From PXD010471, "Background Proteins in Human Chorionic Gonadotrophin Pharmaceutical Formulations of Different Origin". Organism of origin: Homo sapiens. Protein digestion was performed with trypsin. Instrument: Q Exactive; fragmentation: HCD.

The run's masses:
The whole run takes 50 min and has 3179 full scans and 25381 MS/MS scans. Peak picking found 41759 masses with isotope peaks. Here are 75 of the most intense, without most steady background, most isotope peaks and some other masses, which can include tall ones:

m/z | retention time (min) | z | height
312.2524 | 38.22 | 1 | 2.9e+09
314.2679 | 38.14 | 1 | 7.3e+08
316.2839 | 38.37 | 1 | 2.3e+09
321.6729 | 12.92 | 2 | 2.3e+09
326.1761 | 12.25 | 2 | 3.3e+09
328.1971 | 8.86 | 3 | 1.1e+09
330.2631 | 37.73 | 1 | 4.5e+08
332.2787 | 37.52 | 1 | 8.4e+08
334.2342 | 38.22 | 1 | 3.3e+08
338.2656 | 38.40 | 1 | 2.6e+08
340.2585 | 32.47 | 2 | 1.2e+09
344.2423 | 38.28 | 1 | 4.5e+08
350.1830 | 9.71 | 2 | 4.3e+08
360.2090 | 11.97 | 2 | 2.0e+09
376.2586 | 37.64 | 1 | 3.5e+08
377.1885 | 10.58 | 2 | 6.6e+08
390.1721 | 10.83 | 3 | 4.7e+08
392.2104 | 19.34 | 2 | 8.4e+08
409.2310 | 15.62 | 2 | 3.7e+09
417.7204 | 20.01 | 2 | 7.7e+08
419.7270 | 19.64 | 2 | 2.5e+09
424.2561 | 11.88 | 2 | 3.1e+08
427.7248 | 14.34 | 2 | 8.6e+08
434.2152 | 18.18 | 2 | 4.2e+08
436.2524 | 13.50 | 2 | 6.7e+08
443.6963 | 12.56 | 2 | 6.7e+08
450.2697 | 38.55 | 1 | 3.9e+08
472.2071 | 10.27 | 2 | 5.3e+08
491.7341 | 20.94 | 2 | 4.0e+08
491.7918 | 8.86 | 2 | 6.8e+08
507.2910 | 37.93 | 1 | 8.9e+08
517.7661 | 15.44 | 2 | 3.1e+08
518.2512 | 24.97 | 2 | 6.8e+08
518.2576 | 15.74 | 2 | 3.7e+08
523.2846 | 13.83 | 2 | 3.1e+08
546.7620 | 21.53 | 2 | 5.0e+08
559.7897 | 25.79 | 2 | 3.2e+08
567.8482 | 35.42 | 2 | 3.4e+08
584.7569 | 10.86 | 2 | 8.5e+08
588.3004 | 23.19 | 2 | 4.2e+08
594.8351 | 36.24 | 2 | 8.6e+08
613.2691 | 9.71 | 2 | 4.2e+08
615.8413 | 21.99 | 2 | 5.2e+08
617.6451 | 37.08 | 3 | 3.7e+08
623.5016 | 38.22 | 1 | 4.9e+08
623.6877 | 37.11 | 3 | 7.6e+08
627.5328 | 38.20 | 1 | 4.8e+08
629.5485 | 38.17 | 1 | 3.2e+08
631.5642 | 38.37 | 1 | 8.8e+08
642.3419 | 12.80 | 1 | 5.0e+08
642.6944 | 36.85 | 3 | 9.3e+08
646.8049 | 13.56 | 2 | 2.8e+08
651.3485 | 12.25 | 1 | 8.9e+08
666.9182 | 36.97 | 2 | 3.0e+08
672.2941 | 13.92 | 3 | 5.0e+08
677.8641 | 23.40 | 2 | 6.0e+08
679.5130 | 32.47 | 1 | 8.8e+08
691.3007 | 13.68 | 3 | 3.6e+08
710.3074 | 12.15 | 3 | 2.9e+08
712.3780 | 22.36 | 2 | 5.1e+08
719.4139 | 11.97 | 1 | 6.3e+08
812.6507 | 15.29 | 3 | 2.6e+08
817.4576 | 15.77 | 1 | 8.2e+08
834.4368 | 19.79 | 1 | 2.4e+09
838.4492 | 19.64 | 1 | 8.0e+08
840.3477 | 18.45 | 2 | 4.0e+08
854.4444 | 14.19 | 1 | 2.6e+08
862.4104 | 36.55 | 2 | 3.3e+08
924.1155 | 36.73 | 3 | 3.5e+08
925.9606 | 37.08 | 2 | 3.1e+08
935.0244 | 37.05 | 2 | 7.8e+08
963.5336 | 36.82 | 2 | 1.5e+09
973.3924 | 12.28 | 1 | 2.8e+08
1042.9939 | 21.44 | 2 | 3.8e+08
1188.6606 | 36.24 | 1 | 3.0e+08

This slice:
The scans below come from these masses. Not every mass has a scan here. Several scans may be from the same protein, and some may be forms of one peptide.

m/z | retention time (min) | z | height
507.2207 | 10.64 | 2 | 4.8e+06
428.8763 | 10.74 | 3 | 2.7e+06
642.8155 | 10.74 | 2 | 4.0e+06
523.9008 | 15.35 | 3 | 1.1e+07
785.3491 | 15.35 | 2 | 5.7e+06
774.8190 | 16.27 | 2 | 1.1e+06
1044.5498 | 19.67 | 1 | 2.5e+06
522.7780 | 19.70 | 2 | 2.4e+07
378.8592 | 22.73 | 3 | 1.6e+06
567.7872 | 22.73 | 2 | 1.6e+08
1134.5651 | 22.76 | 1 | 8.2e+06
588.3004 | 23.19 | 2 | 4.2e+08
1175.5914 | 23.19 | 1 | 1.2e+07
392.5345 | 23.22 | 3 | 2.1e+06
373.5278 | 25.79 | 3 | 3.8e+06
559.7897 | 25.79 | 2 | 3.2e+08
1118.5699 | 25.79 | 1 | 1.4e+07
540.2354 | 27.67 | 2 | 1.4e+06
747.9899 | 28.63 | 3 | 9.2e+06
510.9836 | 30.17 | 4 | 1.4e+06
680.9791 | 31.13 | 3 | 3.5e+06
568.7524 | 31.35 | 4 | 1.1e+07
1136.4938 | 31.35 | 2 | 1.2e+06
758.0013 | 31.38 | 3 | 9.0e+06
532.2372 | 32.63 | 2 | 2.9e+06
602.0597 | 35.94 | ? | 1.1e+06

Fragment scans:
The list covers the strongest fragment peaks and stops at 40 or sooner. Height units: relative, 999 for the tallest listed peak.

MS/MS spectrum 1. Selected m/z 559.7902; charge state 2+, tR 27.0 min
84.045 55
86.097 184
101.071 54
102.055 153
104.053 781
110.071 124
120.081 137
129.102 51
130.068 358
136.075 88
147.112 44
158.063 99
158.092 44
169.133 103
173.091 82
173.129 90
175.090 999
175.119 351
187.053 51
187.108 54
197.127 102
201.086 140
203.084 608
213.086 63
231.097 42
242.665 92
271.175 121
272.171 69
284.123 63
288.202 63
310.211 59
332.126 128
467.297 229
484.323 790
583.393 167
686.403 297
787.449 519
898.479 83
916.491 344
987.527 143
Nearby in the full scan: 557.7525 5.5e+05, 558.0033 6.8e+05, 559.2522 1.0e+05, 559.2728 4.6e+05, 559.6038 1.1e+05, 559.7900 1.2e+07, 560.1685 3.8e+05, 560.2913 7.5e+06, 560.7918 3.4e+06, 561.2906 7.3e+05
Ions assigned:
175.090	a2
484.323	y4
104.053	imm(M)
203.084	b2
787.449	y7
175.119	y1
916.491	y8
686.403	y6
467.297	y4-NH3
86.097	imm(L/I)
583.393	y5
102.055	imm(E)
987.527	y9
201.086	int(AE)
332.126	b3
271.175	y2-NH3
169.133	int(VP-CO)
197.127	int(VP)
898.479	y8-H2O
173.091	int(AE-CO)
288.202	y2
213.086	int(ET-H2O)
310.211	int(PVL)
84.045	imm(E-H2O)
158.092	y1-NH3
231.097	int(ET)
Interpretation: MAETCVPVLR (firm, 99%)
Source protein: Uromodulin (UMOD, P07911)

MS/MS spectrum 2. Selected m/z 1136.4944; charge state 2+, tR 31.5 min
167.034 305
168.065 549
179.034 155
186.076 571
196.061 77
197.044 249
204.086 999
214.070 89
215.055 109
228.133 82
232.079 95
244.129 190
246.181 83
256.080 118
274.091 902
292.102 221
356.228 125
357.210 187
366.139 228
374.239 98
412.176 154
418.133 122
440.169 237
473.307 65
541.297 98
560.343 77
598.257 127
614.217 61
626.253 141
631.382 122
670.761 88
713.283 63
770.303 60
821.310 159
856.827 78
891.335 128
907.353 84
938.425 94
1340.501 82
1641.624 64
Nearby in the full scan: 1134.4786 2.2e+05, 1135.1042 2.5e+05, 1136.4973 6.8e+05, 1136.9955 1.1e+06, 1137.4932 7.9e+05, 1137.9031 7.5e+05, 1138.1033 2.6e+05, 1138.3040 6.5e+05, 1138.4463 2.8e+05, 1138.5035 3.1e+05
Ions assigned:
440.169	b4
357.210	y3-NH3
821.310	b13^2+
412.176	a4
626.253	b5
891.335	b15-H2O^2+
598.257	a5
356.228	y3-H2O
631.382	y6
374.239	y3
232.079	b2
670.761	b11^2+
907.353	b8
246.181	y2
1340.501	b11
856.827	b14^2+
560.343	y5
473.307	y4
1641.624	b13
713.283	b6
614.217	b10^2+
770.303	b7
Interpretation: AC[Carbamidomethyl]AHWSGHC[Carbamidomethyl]C[Carbamidomethyl]LWDASVQVK (firm, 99%)
Source protein: Uromodulin (UMOD, P07911)

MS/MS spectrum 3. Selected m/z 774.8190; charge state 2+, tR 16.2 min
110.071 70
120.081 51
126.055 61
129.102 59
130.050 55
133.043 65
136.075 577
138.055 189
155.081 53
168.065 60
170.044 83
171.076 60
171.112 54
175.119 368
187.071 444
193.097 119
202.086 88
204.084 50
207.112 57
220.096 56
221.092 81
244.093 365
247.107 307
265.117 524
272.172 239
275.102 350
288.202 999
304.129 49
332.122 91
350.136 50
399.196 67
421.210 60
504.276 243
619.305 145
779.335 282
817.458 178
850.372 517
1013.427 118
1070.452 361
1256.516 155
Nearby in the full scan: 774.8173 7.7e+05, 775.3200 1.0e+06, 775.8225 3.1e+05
Ions assigned:
288.202	y2
136.075	imm(Y)
265.117	a2
850.372	y7
187.071	int(GE)
175.119	y1
244.093	int(GEG)
1070.452	y9
275.102	b2-H2O
779.335	y6
504.276	y4
1256.516	y11
619.305	y5
193.097	int(YG-CO)
1013.427	y8
332.122	b3-H2O
221.092	int(YG)
133.043	imm(C(cam))
350.136	b3
Interpretation: EYGEGYAC[Carbamidomethyl]DTDLR (firm, 99%)
Source protein: Uromodulin (UMOD, P07911)

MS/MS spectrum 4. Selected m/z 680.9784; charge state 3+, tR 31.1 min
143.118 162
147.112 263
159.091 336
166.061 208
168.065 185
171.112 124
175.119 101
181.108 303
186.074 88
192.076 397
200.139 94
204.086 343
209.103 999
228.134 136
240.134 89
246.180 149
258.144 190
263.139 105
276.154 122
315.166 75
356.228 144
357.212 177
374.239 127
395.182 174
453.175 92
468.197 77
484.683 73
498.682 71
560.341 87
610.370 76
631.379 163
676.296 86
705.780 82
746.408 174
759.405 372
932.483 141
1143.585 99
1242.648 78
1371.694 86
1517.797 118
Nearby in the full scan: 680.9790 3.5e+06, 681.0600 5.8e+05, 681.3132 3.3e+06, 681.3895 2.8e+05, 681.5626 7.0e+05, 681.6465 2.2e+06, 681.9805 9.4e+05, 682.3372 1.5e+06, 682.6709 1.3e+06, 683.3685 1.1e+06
Relative to scan 2, the neutral mass is about 231.06 Da lighter. Shared peaks include scan 2's y2, y3, y5 and y6. Shifted by that mass, divided by the ion's charge: that scan's b4 to 209.103 (b2 here), b5 to 395.182 (b3 here), b8 to 676.296 (b6 here), b10^2+ to 498.682 (b8^2+ here), b13^2+ to 705.780 (b11^2+ here).
Ions assigned:
209.103	b2
159.091	imm(W)
181.108	a2
147.112	y1
258.144	int(ASV)
357.212	y3-NH3
395.182	b3
746.408	y7
631.379	y6
246.180	y2
356.228	y3-H2O
932.483	y8
228.134	int(VQ)
374.239	y3
200.139	int(VQ-CO)
240.134	int(ASV-H2O)
560.341	y5
676.296	b6
705.780	b11^2+
468.197	int(HWSG)
315.166	int(SVQ)
498.682	b8^2+
Interpretation: AHWSGHC[Carbamidomethyl]C[Carbamidomethyl]LWDASVQVK (firm, 99%)
Source protein: Uromodulin (UMOD, P07911)

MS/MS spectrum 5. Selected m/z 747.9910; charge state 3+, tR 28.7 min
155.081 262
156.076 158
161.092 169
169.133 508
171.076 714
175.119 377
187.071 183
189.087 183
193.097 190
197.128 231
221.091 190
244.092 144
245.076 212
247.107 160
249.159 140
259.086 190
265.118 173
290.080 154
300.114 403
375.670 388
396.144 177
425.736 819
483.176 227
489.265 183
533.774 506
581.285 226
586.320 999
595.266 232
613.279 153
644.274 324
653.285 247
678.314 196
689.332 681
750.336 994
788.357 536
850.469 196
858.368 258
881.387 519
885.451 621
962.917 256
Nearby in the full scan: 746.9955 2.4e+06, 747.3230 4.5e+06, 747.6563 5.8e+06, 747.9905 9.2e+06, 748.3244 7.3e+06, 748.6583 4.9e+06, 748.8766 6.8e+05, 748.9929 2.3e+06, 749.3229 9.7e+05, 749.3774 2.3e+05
Ions assigned:
425.736	y6^2+
171.076	b2-H2O
788.357	y13^2+
881.387	y15^2+
533.774	y8^2+
300.114	b3-H2O
175.119	y1
962.917	y16^2+
581.285	y4
678.314	y11^2+
850.469	y6
189.087	b2
161.092	a2
290.080	int(ACD)
244.092	int(GEG)
Interpretation: STEYGEGYACDTDLRGWYR (firm, 99%)
Source protein: Uromodulin (UMOD, P07911)

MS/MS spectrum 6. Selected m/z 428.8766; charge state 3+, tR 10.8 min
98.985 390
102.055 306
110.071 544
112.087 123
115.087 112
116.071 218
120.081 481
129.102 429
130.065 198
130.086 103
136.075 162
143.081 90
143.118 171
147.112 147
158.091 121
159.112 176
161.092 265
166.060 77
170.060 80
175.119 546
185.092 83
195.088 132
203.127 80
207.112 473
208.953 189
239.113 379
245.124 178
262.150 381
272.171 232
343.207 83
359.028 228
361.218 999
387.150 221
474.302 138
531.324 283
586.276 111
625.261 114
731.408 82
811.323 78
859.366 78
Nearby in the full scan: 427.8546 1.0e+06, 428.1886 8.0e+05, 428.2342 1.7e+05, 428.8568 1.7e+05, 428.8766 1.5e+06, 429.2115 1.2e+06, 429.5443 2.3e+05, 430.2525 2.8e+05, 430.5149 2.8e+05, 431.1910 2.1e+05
Ions assigned:
361.218	y3
175.119	y1
110.071	imm(H)
262.150	y2
239.113	b2
102.055	imm(E)
531.324	y5
387.150	int(PSSD)
245.124	y2-NH3
474.302	y4
112.087	imm(R-NH3)
158.091	y1-NH3
625.261	b6
343.207	y3-H2O
185.092	int(PS)
811.323	b8
Interpretation: THPSSDEGIVSR (firm, 99%)
Source protein: Uromodulin (UMOD, P07911)

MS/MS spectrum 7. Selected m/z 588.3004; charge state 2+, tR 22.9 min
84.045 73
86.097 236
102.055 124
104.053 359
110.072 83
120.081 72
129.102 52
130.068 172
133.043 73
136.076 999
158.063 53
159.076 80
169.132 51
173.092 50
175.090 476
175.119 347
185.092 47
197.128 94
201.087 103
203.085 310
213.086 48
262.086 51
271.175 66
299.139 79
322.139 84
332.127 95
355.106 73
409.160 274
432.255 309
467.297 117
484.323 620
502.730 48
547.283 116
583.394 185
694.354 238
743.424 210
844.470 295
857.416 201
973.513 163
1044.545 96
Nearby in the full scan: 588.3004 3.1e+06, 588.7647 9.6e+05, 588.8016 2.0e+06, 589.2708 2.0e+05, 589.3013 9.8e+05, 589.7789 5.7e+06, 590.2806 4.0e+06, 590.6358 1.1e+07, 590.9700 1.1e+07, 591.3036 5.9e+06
Against scan 1, this peptide measures about 57.02 Da heavier. Recurring here: scan 1's b2, b3, y1, y4 and y5. Moved by the same mass: scan 1's y6 to 743.424, y7 to 844.470, y8 to 973.513, y9 to 1044.545.
Ions assigned:
484.323	y4
175.090	a2
104.053	imm(M)
175.119	y1
203.085	b2
844.470	y7
86.097	imm(L/I)
743.424	y6
583.394	y5
973.513	y8
102.055	imm(E)
467.297	y4-NH3
201.087	int(AE)
1044.545	y9
332.127	b3
197.128	int(VP)
133.043	imm(C(cam))
84.045	imm(E-H2O)
271.175	y2-NH3
169.132	int(VP-CO)
262.086	int(TC[Carbamidomethyl])
173.092	int(AE-CO)
Interpretation: MAETC[Carbamidomethyl]VPVLR (firm, 99%)
Source protein: Uromodulin (UMOD, P07911)

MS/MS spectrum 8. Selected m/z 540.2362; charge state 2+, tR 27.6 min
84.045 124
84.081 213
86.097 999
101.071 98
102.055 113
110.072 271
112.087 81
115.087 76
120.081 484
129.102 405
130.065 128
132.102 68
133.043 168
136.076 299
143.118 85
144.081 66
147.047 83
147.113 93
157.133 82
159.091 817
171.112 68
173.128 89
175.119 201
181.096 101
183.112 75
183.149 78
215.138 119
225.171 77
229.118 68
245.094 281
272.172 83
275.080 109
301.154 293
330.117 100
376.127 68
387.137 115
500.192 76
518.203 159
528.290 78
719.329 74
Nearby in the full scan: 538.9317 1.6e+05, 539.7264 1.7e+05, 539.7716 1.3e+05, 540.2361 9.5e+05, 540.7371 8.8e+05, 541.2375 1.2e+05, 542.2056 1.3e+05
Ions assigned:
86.097	imm(L/I)
159.091	imm(W)
133.043	a1
518.203	b5
275.080	b2
500.192	b5-H2O
132.102	y1
376.127	b3
Interpretation: C[Carbamidomethyl]NTAAPM[Oxidation]WL (speculative, 30%); alternatively C[Carbamidomethyl]NTAAP[Oxidation]MWL (speculative, 15%); alternatively another sequence or form (tentative, 55%)
Same sequence; the site is what is uncertain.
Source protein: Uromodulin (UMOD, P07911), if the peptide is right

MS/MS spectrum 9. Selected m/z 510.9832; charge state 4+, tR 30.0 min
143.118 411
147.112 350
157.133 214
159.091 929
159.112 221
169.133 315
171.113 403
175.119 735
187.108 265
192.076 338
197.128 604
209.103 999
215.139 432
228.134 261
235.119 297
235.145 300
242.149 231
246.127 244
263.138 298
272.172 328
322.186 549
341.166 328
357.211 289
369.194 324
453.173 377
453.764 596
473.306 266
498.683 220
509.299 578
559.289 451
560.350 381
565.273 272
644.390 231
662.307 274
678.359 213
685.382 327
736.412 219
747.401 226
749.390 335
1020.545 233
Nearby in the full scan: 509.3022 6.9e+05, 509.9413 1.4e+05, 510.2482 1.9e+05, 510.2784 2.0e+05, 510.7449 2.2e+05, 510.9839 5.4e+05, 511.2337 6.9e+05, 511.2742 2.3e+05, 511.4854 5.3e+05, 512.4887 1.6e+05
Same neutral mass as scan 4, in a different charge state. Shared peaks include scan 4's b2, b8^2+ and y1.
Ions assigned:
209.103	b2
159.091	imm(W)
147.112	y1
357.211	y3-NH3
473.306	y4
498.683	b8^2+
Interpretation: AHWSGHC[Carbamidomethyl]C[Carbamidomethyl]LWDASVQVK (good, 90%)
Source protein: Uromodulin (UMOD, P07911)

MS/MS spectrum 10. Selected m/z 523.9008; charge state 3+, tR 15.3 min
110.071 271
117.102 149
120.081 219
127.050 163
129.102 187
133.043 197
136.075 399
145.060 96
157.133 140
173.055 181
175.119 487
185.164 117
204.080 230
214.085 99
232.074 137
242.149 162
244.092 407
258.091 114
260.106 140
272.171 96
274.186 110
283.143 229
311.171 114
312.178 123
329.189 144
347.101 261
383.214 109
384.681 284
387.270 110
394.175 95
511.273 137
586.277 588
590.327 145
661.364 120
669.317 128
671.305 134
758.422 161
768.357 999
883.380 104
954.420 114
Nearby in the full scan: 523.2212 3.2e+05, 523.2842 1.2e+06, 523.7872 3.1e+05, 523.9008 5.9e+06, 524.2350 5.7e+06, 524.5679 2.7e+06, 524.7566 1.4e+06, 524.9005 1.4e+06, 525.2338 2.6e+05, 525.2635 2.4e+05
Ions assigned:
768.357	y6
175.119	y1
244.092	b3
384.681	y6^2+
110.071	imm(H)
347.101	int(C[Carbamidomethyl]AD)
204.080	int(C[Carbamidomethyl]A-CO)
133.043	imm(C(cam))
173.055	b2
260.106	int(VC[Carbamidomethyl])
511.273	y4
232.074	int(C[Carbamidomethyl]A)
671.305	y5
312.178	y2
258.091	int(PC[Carbamidomethyl])
954.420	y8
383.214	y3
883.380	y7
145.060	a2
Interpretation: GDALVC[Carbamidomethyl]ADPC[Carbamidomethyl]QAHR (firm, 99%)
Source protein: Uromodulin (UMOD, P07911)

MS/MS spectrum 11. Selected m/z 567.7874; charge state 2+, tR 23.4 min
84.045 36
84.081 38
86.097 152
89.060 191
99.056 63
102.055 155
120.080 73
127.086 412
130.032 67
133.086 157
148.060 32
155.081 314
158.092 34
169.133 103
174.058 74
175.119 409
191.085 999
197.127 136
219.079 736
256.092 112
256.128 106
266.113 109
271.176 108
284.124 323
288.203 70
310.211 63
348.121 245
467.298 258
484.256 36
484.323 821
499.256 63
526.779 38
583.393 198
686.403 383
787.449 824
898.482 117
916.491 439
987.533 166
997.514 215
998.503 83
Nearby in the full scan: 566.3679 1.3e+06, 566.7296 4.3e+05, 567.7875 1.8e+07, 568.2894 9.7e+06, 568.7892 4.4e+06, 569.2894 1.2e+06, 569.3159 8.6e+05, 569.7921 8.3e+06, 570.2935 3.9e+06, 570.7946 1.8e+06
Against scan 1, the neutral mass is about 15.99 Da heavier. The peaks in common include scan 1's y1, y2, y4, y5, y6, y7, y8 and y9. Moved by the same mass: that scan's b2 to 219.079, b3 to 348.121.
Ions assigned:
191.085	a2
787.449	y7
484.323	y4
219.079	b2
916.491	y8
175.119	y1
686.403	y6
284.124	b3-CH4SO
155.081	b2-CH4SO
467.298	y4-NH3
348.121	b3
583.393	y5
987.533	y9
102.055	imm(E)
86.097	imm(L/I)
197.127	int(VP)
898.482	y8-H2O
271.176	y2-NH3
169.133	int(VP-CO)
288.203	y2
310.211	int(PVL)
84.045	imm(E-H2O)
158.092	y1-NH3
Interpretation: M[Oxidation]AETCVPVLR (firm, 99%)
Source protein: Uromodulin (UMOD, P07911)

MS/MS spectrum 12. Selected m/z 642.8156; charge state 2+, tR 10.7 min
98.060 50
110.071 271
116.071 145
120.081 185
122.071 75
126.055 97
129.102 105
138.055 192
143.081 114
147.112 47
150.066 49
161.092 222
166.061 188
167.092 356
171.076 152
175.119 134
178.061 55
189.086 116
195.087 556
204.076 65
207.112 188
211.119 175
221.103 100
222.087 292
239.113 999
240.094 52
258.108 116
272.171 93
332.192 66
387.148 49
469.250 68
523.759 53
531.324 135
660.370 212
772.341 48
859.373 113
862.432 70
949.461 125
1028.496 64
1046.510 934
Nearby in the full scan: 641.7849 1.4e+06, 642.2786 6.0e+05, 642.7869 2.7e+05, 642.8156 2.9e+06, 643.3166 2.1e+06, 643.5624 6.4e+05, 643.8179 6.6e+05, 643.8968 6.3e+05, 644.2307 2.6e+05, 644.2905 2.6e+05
The same neutral mass as scan 6, at another charge and at about the same time. Recurring here: that scan's b2, y1 and y5.
Ions assigned:
239.113	b2
1046.510	y10
110.071	imm(H)
660.370	y6
211.119	a2
531.324	y5
175.119	y1
949.461	y9
221.103	b2-H2O
862.432	y8
1028.496	y10-H2O
523.759	y10^2+
387.148	int(PSSD)
Interpretation: THPSSDEGIVSR (firm, 99%)
Source protein: Uromodulin (UMOD, P07911)

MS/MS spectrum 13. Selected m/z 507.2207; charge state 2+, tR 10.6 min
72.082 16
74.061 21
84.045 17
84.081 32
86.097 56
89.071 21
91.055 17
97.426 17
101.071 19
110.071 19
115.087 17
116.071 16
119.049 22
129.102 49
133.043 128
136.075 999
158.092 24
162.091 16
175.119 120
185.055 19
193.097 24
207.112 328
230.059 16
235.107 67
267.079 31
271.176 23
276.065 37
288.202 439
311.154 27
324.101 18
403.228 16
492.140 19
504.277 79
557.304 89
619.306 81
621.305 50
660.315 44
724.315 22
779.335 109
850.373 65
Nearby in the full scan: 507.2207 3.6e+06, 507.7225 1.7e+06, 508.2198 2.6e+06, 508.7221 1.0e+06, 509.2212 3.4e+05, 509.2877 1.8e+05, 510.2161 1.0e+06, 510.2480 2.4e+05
Relative to scan 3, the neutral mass is about 535.20 Da lighter. Recurring here: scan 3's y1, y2, y4, y5, y6 and y7.
Ions assigned:
136.075	imm(Y)
288.202	y2
207.112	a2
133.043	imm(C(cam))
175.119	y1
779.335	y6
619.306	y5
504.277	y4
235.107	b2
850.373	y7
86.097	imm(L/I)
276.065	int(C[Carbamidomethyl]D)
158.092	y1-NH3
271.176	y2-NH3
74.061	imm(T)
492.140	int(C[Carbamidomethyl]DTD)
403.228	y3
Interpretation: YAC[Carbamidomethyl]DTDLR (firm, 99%)
Source protein: Uromodulin (UMOD, P07911)

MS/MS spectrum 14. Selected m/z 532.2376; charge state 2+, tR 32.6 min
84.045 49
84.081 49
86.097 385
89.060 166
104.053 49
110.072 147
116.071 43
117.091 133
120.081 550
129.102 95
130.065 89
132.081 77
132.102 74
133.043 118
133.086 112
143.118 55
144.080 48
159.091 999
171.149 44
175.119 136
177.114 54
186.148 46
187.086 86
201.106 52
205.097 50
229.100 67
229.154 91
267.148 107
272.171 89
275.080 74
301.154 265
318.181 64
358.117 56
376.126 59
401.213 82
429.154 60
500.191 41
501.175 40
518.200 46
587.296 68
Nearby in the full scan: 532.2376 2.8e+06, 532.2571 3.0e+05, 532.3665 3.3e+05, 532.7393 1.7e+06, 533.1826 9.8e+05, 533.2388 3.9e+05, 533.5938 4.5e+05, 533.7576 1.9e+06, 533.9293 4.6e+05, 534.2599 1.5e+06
Ions assigned:
159.091	imm(W)
86.097	imm(L/I)
133.043	a1
275.080	b2
132.102	y1
229.100	int(PM)
318.181	y2
429.154	b4-H2O
376.126	b3
358.117	b3-H2O
201.106	int(PM-CO)
104.053	imm(M)
518.200	b5
500.191	b5-H2O
501.175	b5-NH3
Interpretation: C[Carbamidomethyl]NTAAPMWL (fair, 80%); alternatively another sequence or form (speculative, 20%)
Source protein: Uromodulin (UMOD, P07911), if the peptide is right

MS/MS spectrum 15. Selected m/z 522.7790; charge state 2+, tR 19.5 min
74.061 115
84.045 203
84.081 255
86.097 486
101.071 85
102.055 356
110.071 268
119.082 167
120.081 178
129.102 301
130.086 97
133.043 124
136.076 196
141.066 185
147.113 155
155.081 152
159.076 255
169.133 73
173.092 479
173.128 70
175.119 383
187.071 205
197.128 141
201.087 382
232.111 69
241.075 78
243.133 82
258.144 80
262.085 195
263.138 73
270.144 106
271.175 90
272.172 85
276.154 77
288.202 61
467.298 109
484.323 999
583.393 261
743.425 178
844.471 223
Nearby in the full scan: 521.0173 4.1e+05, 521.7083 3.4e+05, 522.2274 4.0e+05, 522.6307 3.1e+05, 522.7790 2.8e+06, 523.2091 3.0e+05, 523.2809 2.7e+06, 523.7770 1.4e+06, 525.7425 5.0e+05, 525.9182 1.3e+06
Relative to scan 1, the neutral mass is about 74.02 Da lighter. Recurring here: that scan's y1, y2, y4 and y5.
Ions assigned:
484.323	y4
86.097	imm(L/I)
173.092	a2
175.119	y1
201.087	b2
102.055	imm(E)
583.393	y5
844.471	y7
84.045	imm(E-H2O)
262.085	int(TC[Carbamidomethyl])
743.425	y6
197.128	int(VP)
133.043	imm(C(cam))
74.061	imm(T)
467.298	y4-NH3
271.175	y2-NH3
169.133	int(VP-CO)
288.202	y2
Interpretation: AETC[Carbamidomethyl]VPVLR (firm, 99%)
Source protein: Uromodulin (UMOD, P07911)

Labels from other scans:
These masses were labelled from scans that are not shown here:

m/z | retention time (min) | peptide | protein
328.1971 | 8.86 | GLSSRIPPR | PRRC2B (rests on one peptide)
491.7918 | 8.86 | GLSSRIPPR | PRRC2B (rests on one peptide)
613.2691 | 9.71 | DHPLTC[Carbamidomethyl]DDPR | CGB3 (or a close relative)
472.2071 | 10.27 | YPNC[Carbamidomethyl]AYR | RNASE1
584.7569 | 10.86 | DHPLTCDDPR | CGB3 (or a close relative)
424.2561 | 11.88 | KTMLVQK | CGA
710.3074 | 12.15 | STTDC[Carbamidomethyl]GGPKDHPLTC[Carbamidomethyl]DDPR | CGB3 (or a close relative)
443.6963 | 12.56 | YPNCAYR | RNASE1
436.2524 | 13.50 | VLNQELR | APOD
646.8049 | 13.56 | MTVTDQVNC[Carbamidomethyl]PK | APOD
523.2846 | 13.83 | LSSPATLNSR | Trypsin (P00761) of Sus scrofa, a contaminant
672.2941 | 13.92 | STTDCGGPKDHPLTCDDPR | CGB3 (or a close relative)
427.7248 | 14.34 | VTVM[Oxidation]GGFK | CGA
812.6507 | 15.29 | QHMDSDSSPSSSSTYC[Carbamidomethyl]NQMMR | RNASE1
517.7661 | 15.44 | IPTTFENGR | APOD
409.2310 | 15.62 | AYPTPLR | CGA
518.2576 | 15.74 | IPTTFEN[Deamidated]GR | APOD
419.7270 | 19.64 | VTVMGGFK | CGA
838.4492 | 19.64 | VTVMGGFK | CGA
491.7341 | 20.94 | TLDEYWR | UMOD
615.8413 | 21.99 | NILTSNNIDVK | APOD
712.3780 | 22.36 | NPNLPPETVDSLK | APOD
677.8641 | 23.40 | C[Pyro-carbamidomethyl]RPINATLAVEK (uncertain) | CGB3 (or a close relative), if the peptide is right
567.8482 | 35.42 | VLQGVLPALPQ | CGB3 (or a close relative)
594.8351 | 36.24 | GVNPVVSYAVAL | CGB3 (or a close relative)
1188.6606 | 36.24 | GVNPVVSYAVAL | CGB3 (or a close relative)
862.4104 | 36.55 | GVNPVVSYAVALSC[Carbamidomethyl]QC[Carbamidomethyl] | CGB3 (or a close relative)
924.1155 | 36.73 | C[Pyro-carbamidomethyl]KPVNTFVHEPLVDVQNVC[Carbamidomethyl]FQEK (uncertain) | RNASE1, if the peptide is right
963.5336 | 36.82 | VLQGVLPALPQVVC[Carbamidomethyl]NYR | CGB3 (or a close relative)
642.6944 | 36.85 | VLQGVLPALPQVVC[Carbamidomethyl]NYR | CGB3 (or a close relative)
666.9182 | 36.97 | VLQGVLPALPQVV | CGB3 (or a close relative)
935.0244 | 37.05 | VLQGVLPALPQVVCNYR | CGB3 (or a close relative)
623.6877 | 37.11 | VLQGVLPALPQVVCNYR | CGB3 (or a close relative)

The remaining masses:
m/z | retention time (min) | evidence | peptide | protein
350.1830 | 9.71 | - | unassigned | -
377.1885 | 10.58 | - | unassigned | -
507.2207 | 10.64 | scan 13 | YAC[Carbamidomethyl]DTDLR | UMOD
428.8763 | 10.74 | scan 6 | THPSSDEGIVSR | UMOD
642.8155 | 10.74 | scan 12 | THPSSDEGIVSR | UMOD
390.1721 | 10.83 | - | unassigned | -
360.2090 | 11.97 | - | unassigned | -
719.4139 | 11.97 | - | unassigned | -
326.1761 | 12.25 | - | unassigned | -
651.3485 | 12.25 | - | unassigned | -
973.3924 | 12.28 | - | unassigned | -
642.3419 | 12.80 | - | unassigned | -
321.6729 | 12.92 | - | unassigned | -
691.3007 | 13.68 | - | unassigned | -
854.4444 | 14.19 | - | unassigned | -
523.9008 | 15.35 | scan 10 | GDALVC[Carbamidomethyl]ADPC[Carbamidomethyl]QAHR | UMOD
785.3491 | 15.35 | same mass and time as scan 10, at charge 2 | GDALVC[Carbamidomethyl]ADPC[Carbamidomethyl]QAHR | UMOD
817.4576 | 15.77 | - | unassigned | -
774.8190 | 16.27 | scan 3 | EYGEGYAC[Carbamidomethyl]DTDLR | UMOD
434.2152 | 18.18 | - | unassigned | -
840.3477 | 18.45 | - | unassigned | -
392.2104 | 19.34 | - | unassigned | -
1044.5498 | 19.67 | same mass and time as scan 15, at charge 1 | AETC[Carbamidomethyl]VPVLR | UMOD
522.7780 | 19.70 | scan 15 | AETC[Carbamidomethyl]VPVLR | UMOD
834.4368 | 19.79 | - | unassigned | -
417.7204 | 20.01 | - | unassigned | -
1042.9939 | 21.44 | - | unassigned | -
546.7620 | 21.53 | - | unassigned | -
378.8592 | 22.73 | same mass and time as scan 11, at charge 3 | M[Oxidation]AETCVPVLR | UMOD
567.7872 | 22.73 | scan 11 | M[Oxidation]AETCVPVLR | UMOD
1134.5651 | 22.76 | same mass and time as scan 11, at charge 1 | M[Oxidation]AETCVPVLR | UMOD
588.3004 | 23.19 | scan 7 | MAETC[Carbamidomethyl]VPVLR | UMOD
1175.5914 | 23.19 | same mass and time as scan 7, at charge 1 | MAETC[Carbamidomethyl]VPVLR | UMOD
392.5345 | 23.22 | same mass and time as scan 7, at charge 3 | MAETC[Carbamidomethyl]VPVLR | UMOD
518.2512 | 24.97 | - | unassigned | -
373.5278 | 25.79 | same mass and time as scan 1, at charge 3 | MAETCVPVLR | UMOD
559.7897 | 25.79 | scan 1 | MAETCVPVLR | UMOD
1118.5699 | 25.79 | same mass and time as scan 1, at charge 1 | MAETCVPVLR | UMOD
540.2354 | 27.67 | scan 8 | C[Carbamidomethyl]NTAAPM[Oxidation]WL (only a guess) | UMOD, if the peptide is right
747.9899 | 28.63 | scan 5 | STEYGEGYACDTDLRGWYR | UMOD
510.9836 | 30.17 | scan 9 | AHWSGHC[Carbamidomethyl]C[Carbamidomethyl]LWDASVQVK | UMOD
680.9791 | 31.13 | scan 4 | AHWSGHC[Carbamidomethyl]C[Carbamidomethyl]LWDASVQVK | UMOD
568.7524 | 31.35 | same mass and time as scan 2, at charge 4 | AC[Carbamidomethyl]AHWSGHC[Carbamidomethyl]C[Carbamidomethyl]LWDASVQVK | UMOD
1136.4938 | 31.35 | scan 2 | AC[Carbamidomethyl]AHWSGHC[Carbamidomethyl]C[Carbamidomethyl]LWDASVQVK | UMOD
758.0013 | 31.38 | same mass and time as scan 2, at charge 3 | AC[Carbamidomethyl]AHWSGHC[Carbamidomethyl]C[Carbamidomethyl]LWDASVQVK | UMOD
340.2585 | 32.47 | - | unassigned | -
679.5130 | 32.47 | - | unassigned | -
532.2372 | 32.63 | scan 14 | C[Carbamidomethyl]NTAAPMWL (uncertain) | UMOD, if the peptide is right
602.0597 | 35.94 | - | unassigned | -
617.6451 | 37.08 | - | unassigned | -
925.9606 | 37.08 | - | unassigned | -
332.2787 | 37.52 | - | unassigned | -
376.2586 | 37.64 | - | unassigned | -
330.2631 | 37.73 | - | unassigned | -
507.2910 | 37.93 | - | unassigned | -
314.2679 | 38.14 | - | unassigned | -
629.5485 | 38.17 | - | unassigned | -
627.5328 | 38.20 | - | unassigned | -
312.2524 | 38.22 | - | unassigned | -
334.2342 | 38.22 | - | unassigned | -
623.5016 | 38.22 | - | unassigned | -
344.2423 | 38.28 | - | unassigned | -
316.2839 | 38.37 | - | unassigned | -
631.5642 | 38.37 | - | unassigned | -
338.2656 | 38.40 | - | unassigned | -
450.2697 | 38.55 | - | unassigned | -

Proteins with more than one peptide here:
- Scans 1, 2, 3, 4, 5, 6, 7, 9, 10, 11, 12, 13 and 15: 9 peptides of Uromodulin (UMOD, P07911). These scans cover residues 165-178, 186-204, 213-222, 234-245 and 247-265 of its 640 residues. Scans 8 and 14 may belong here too.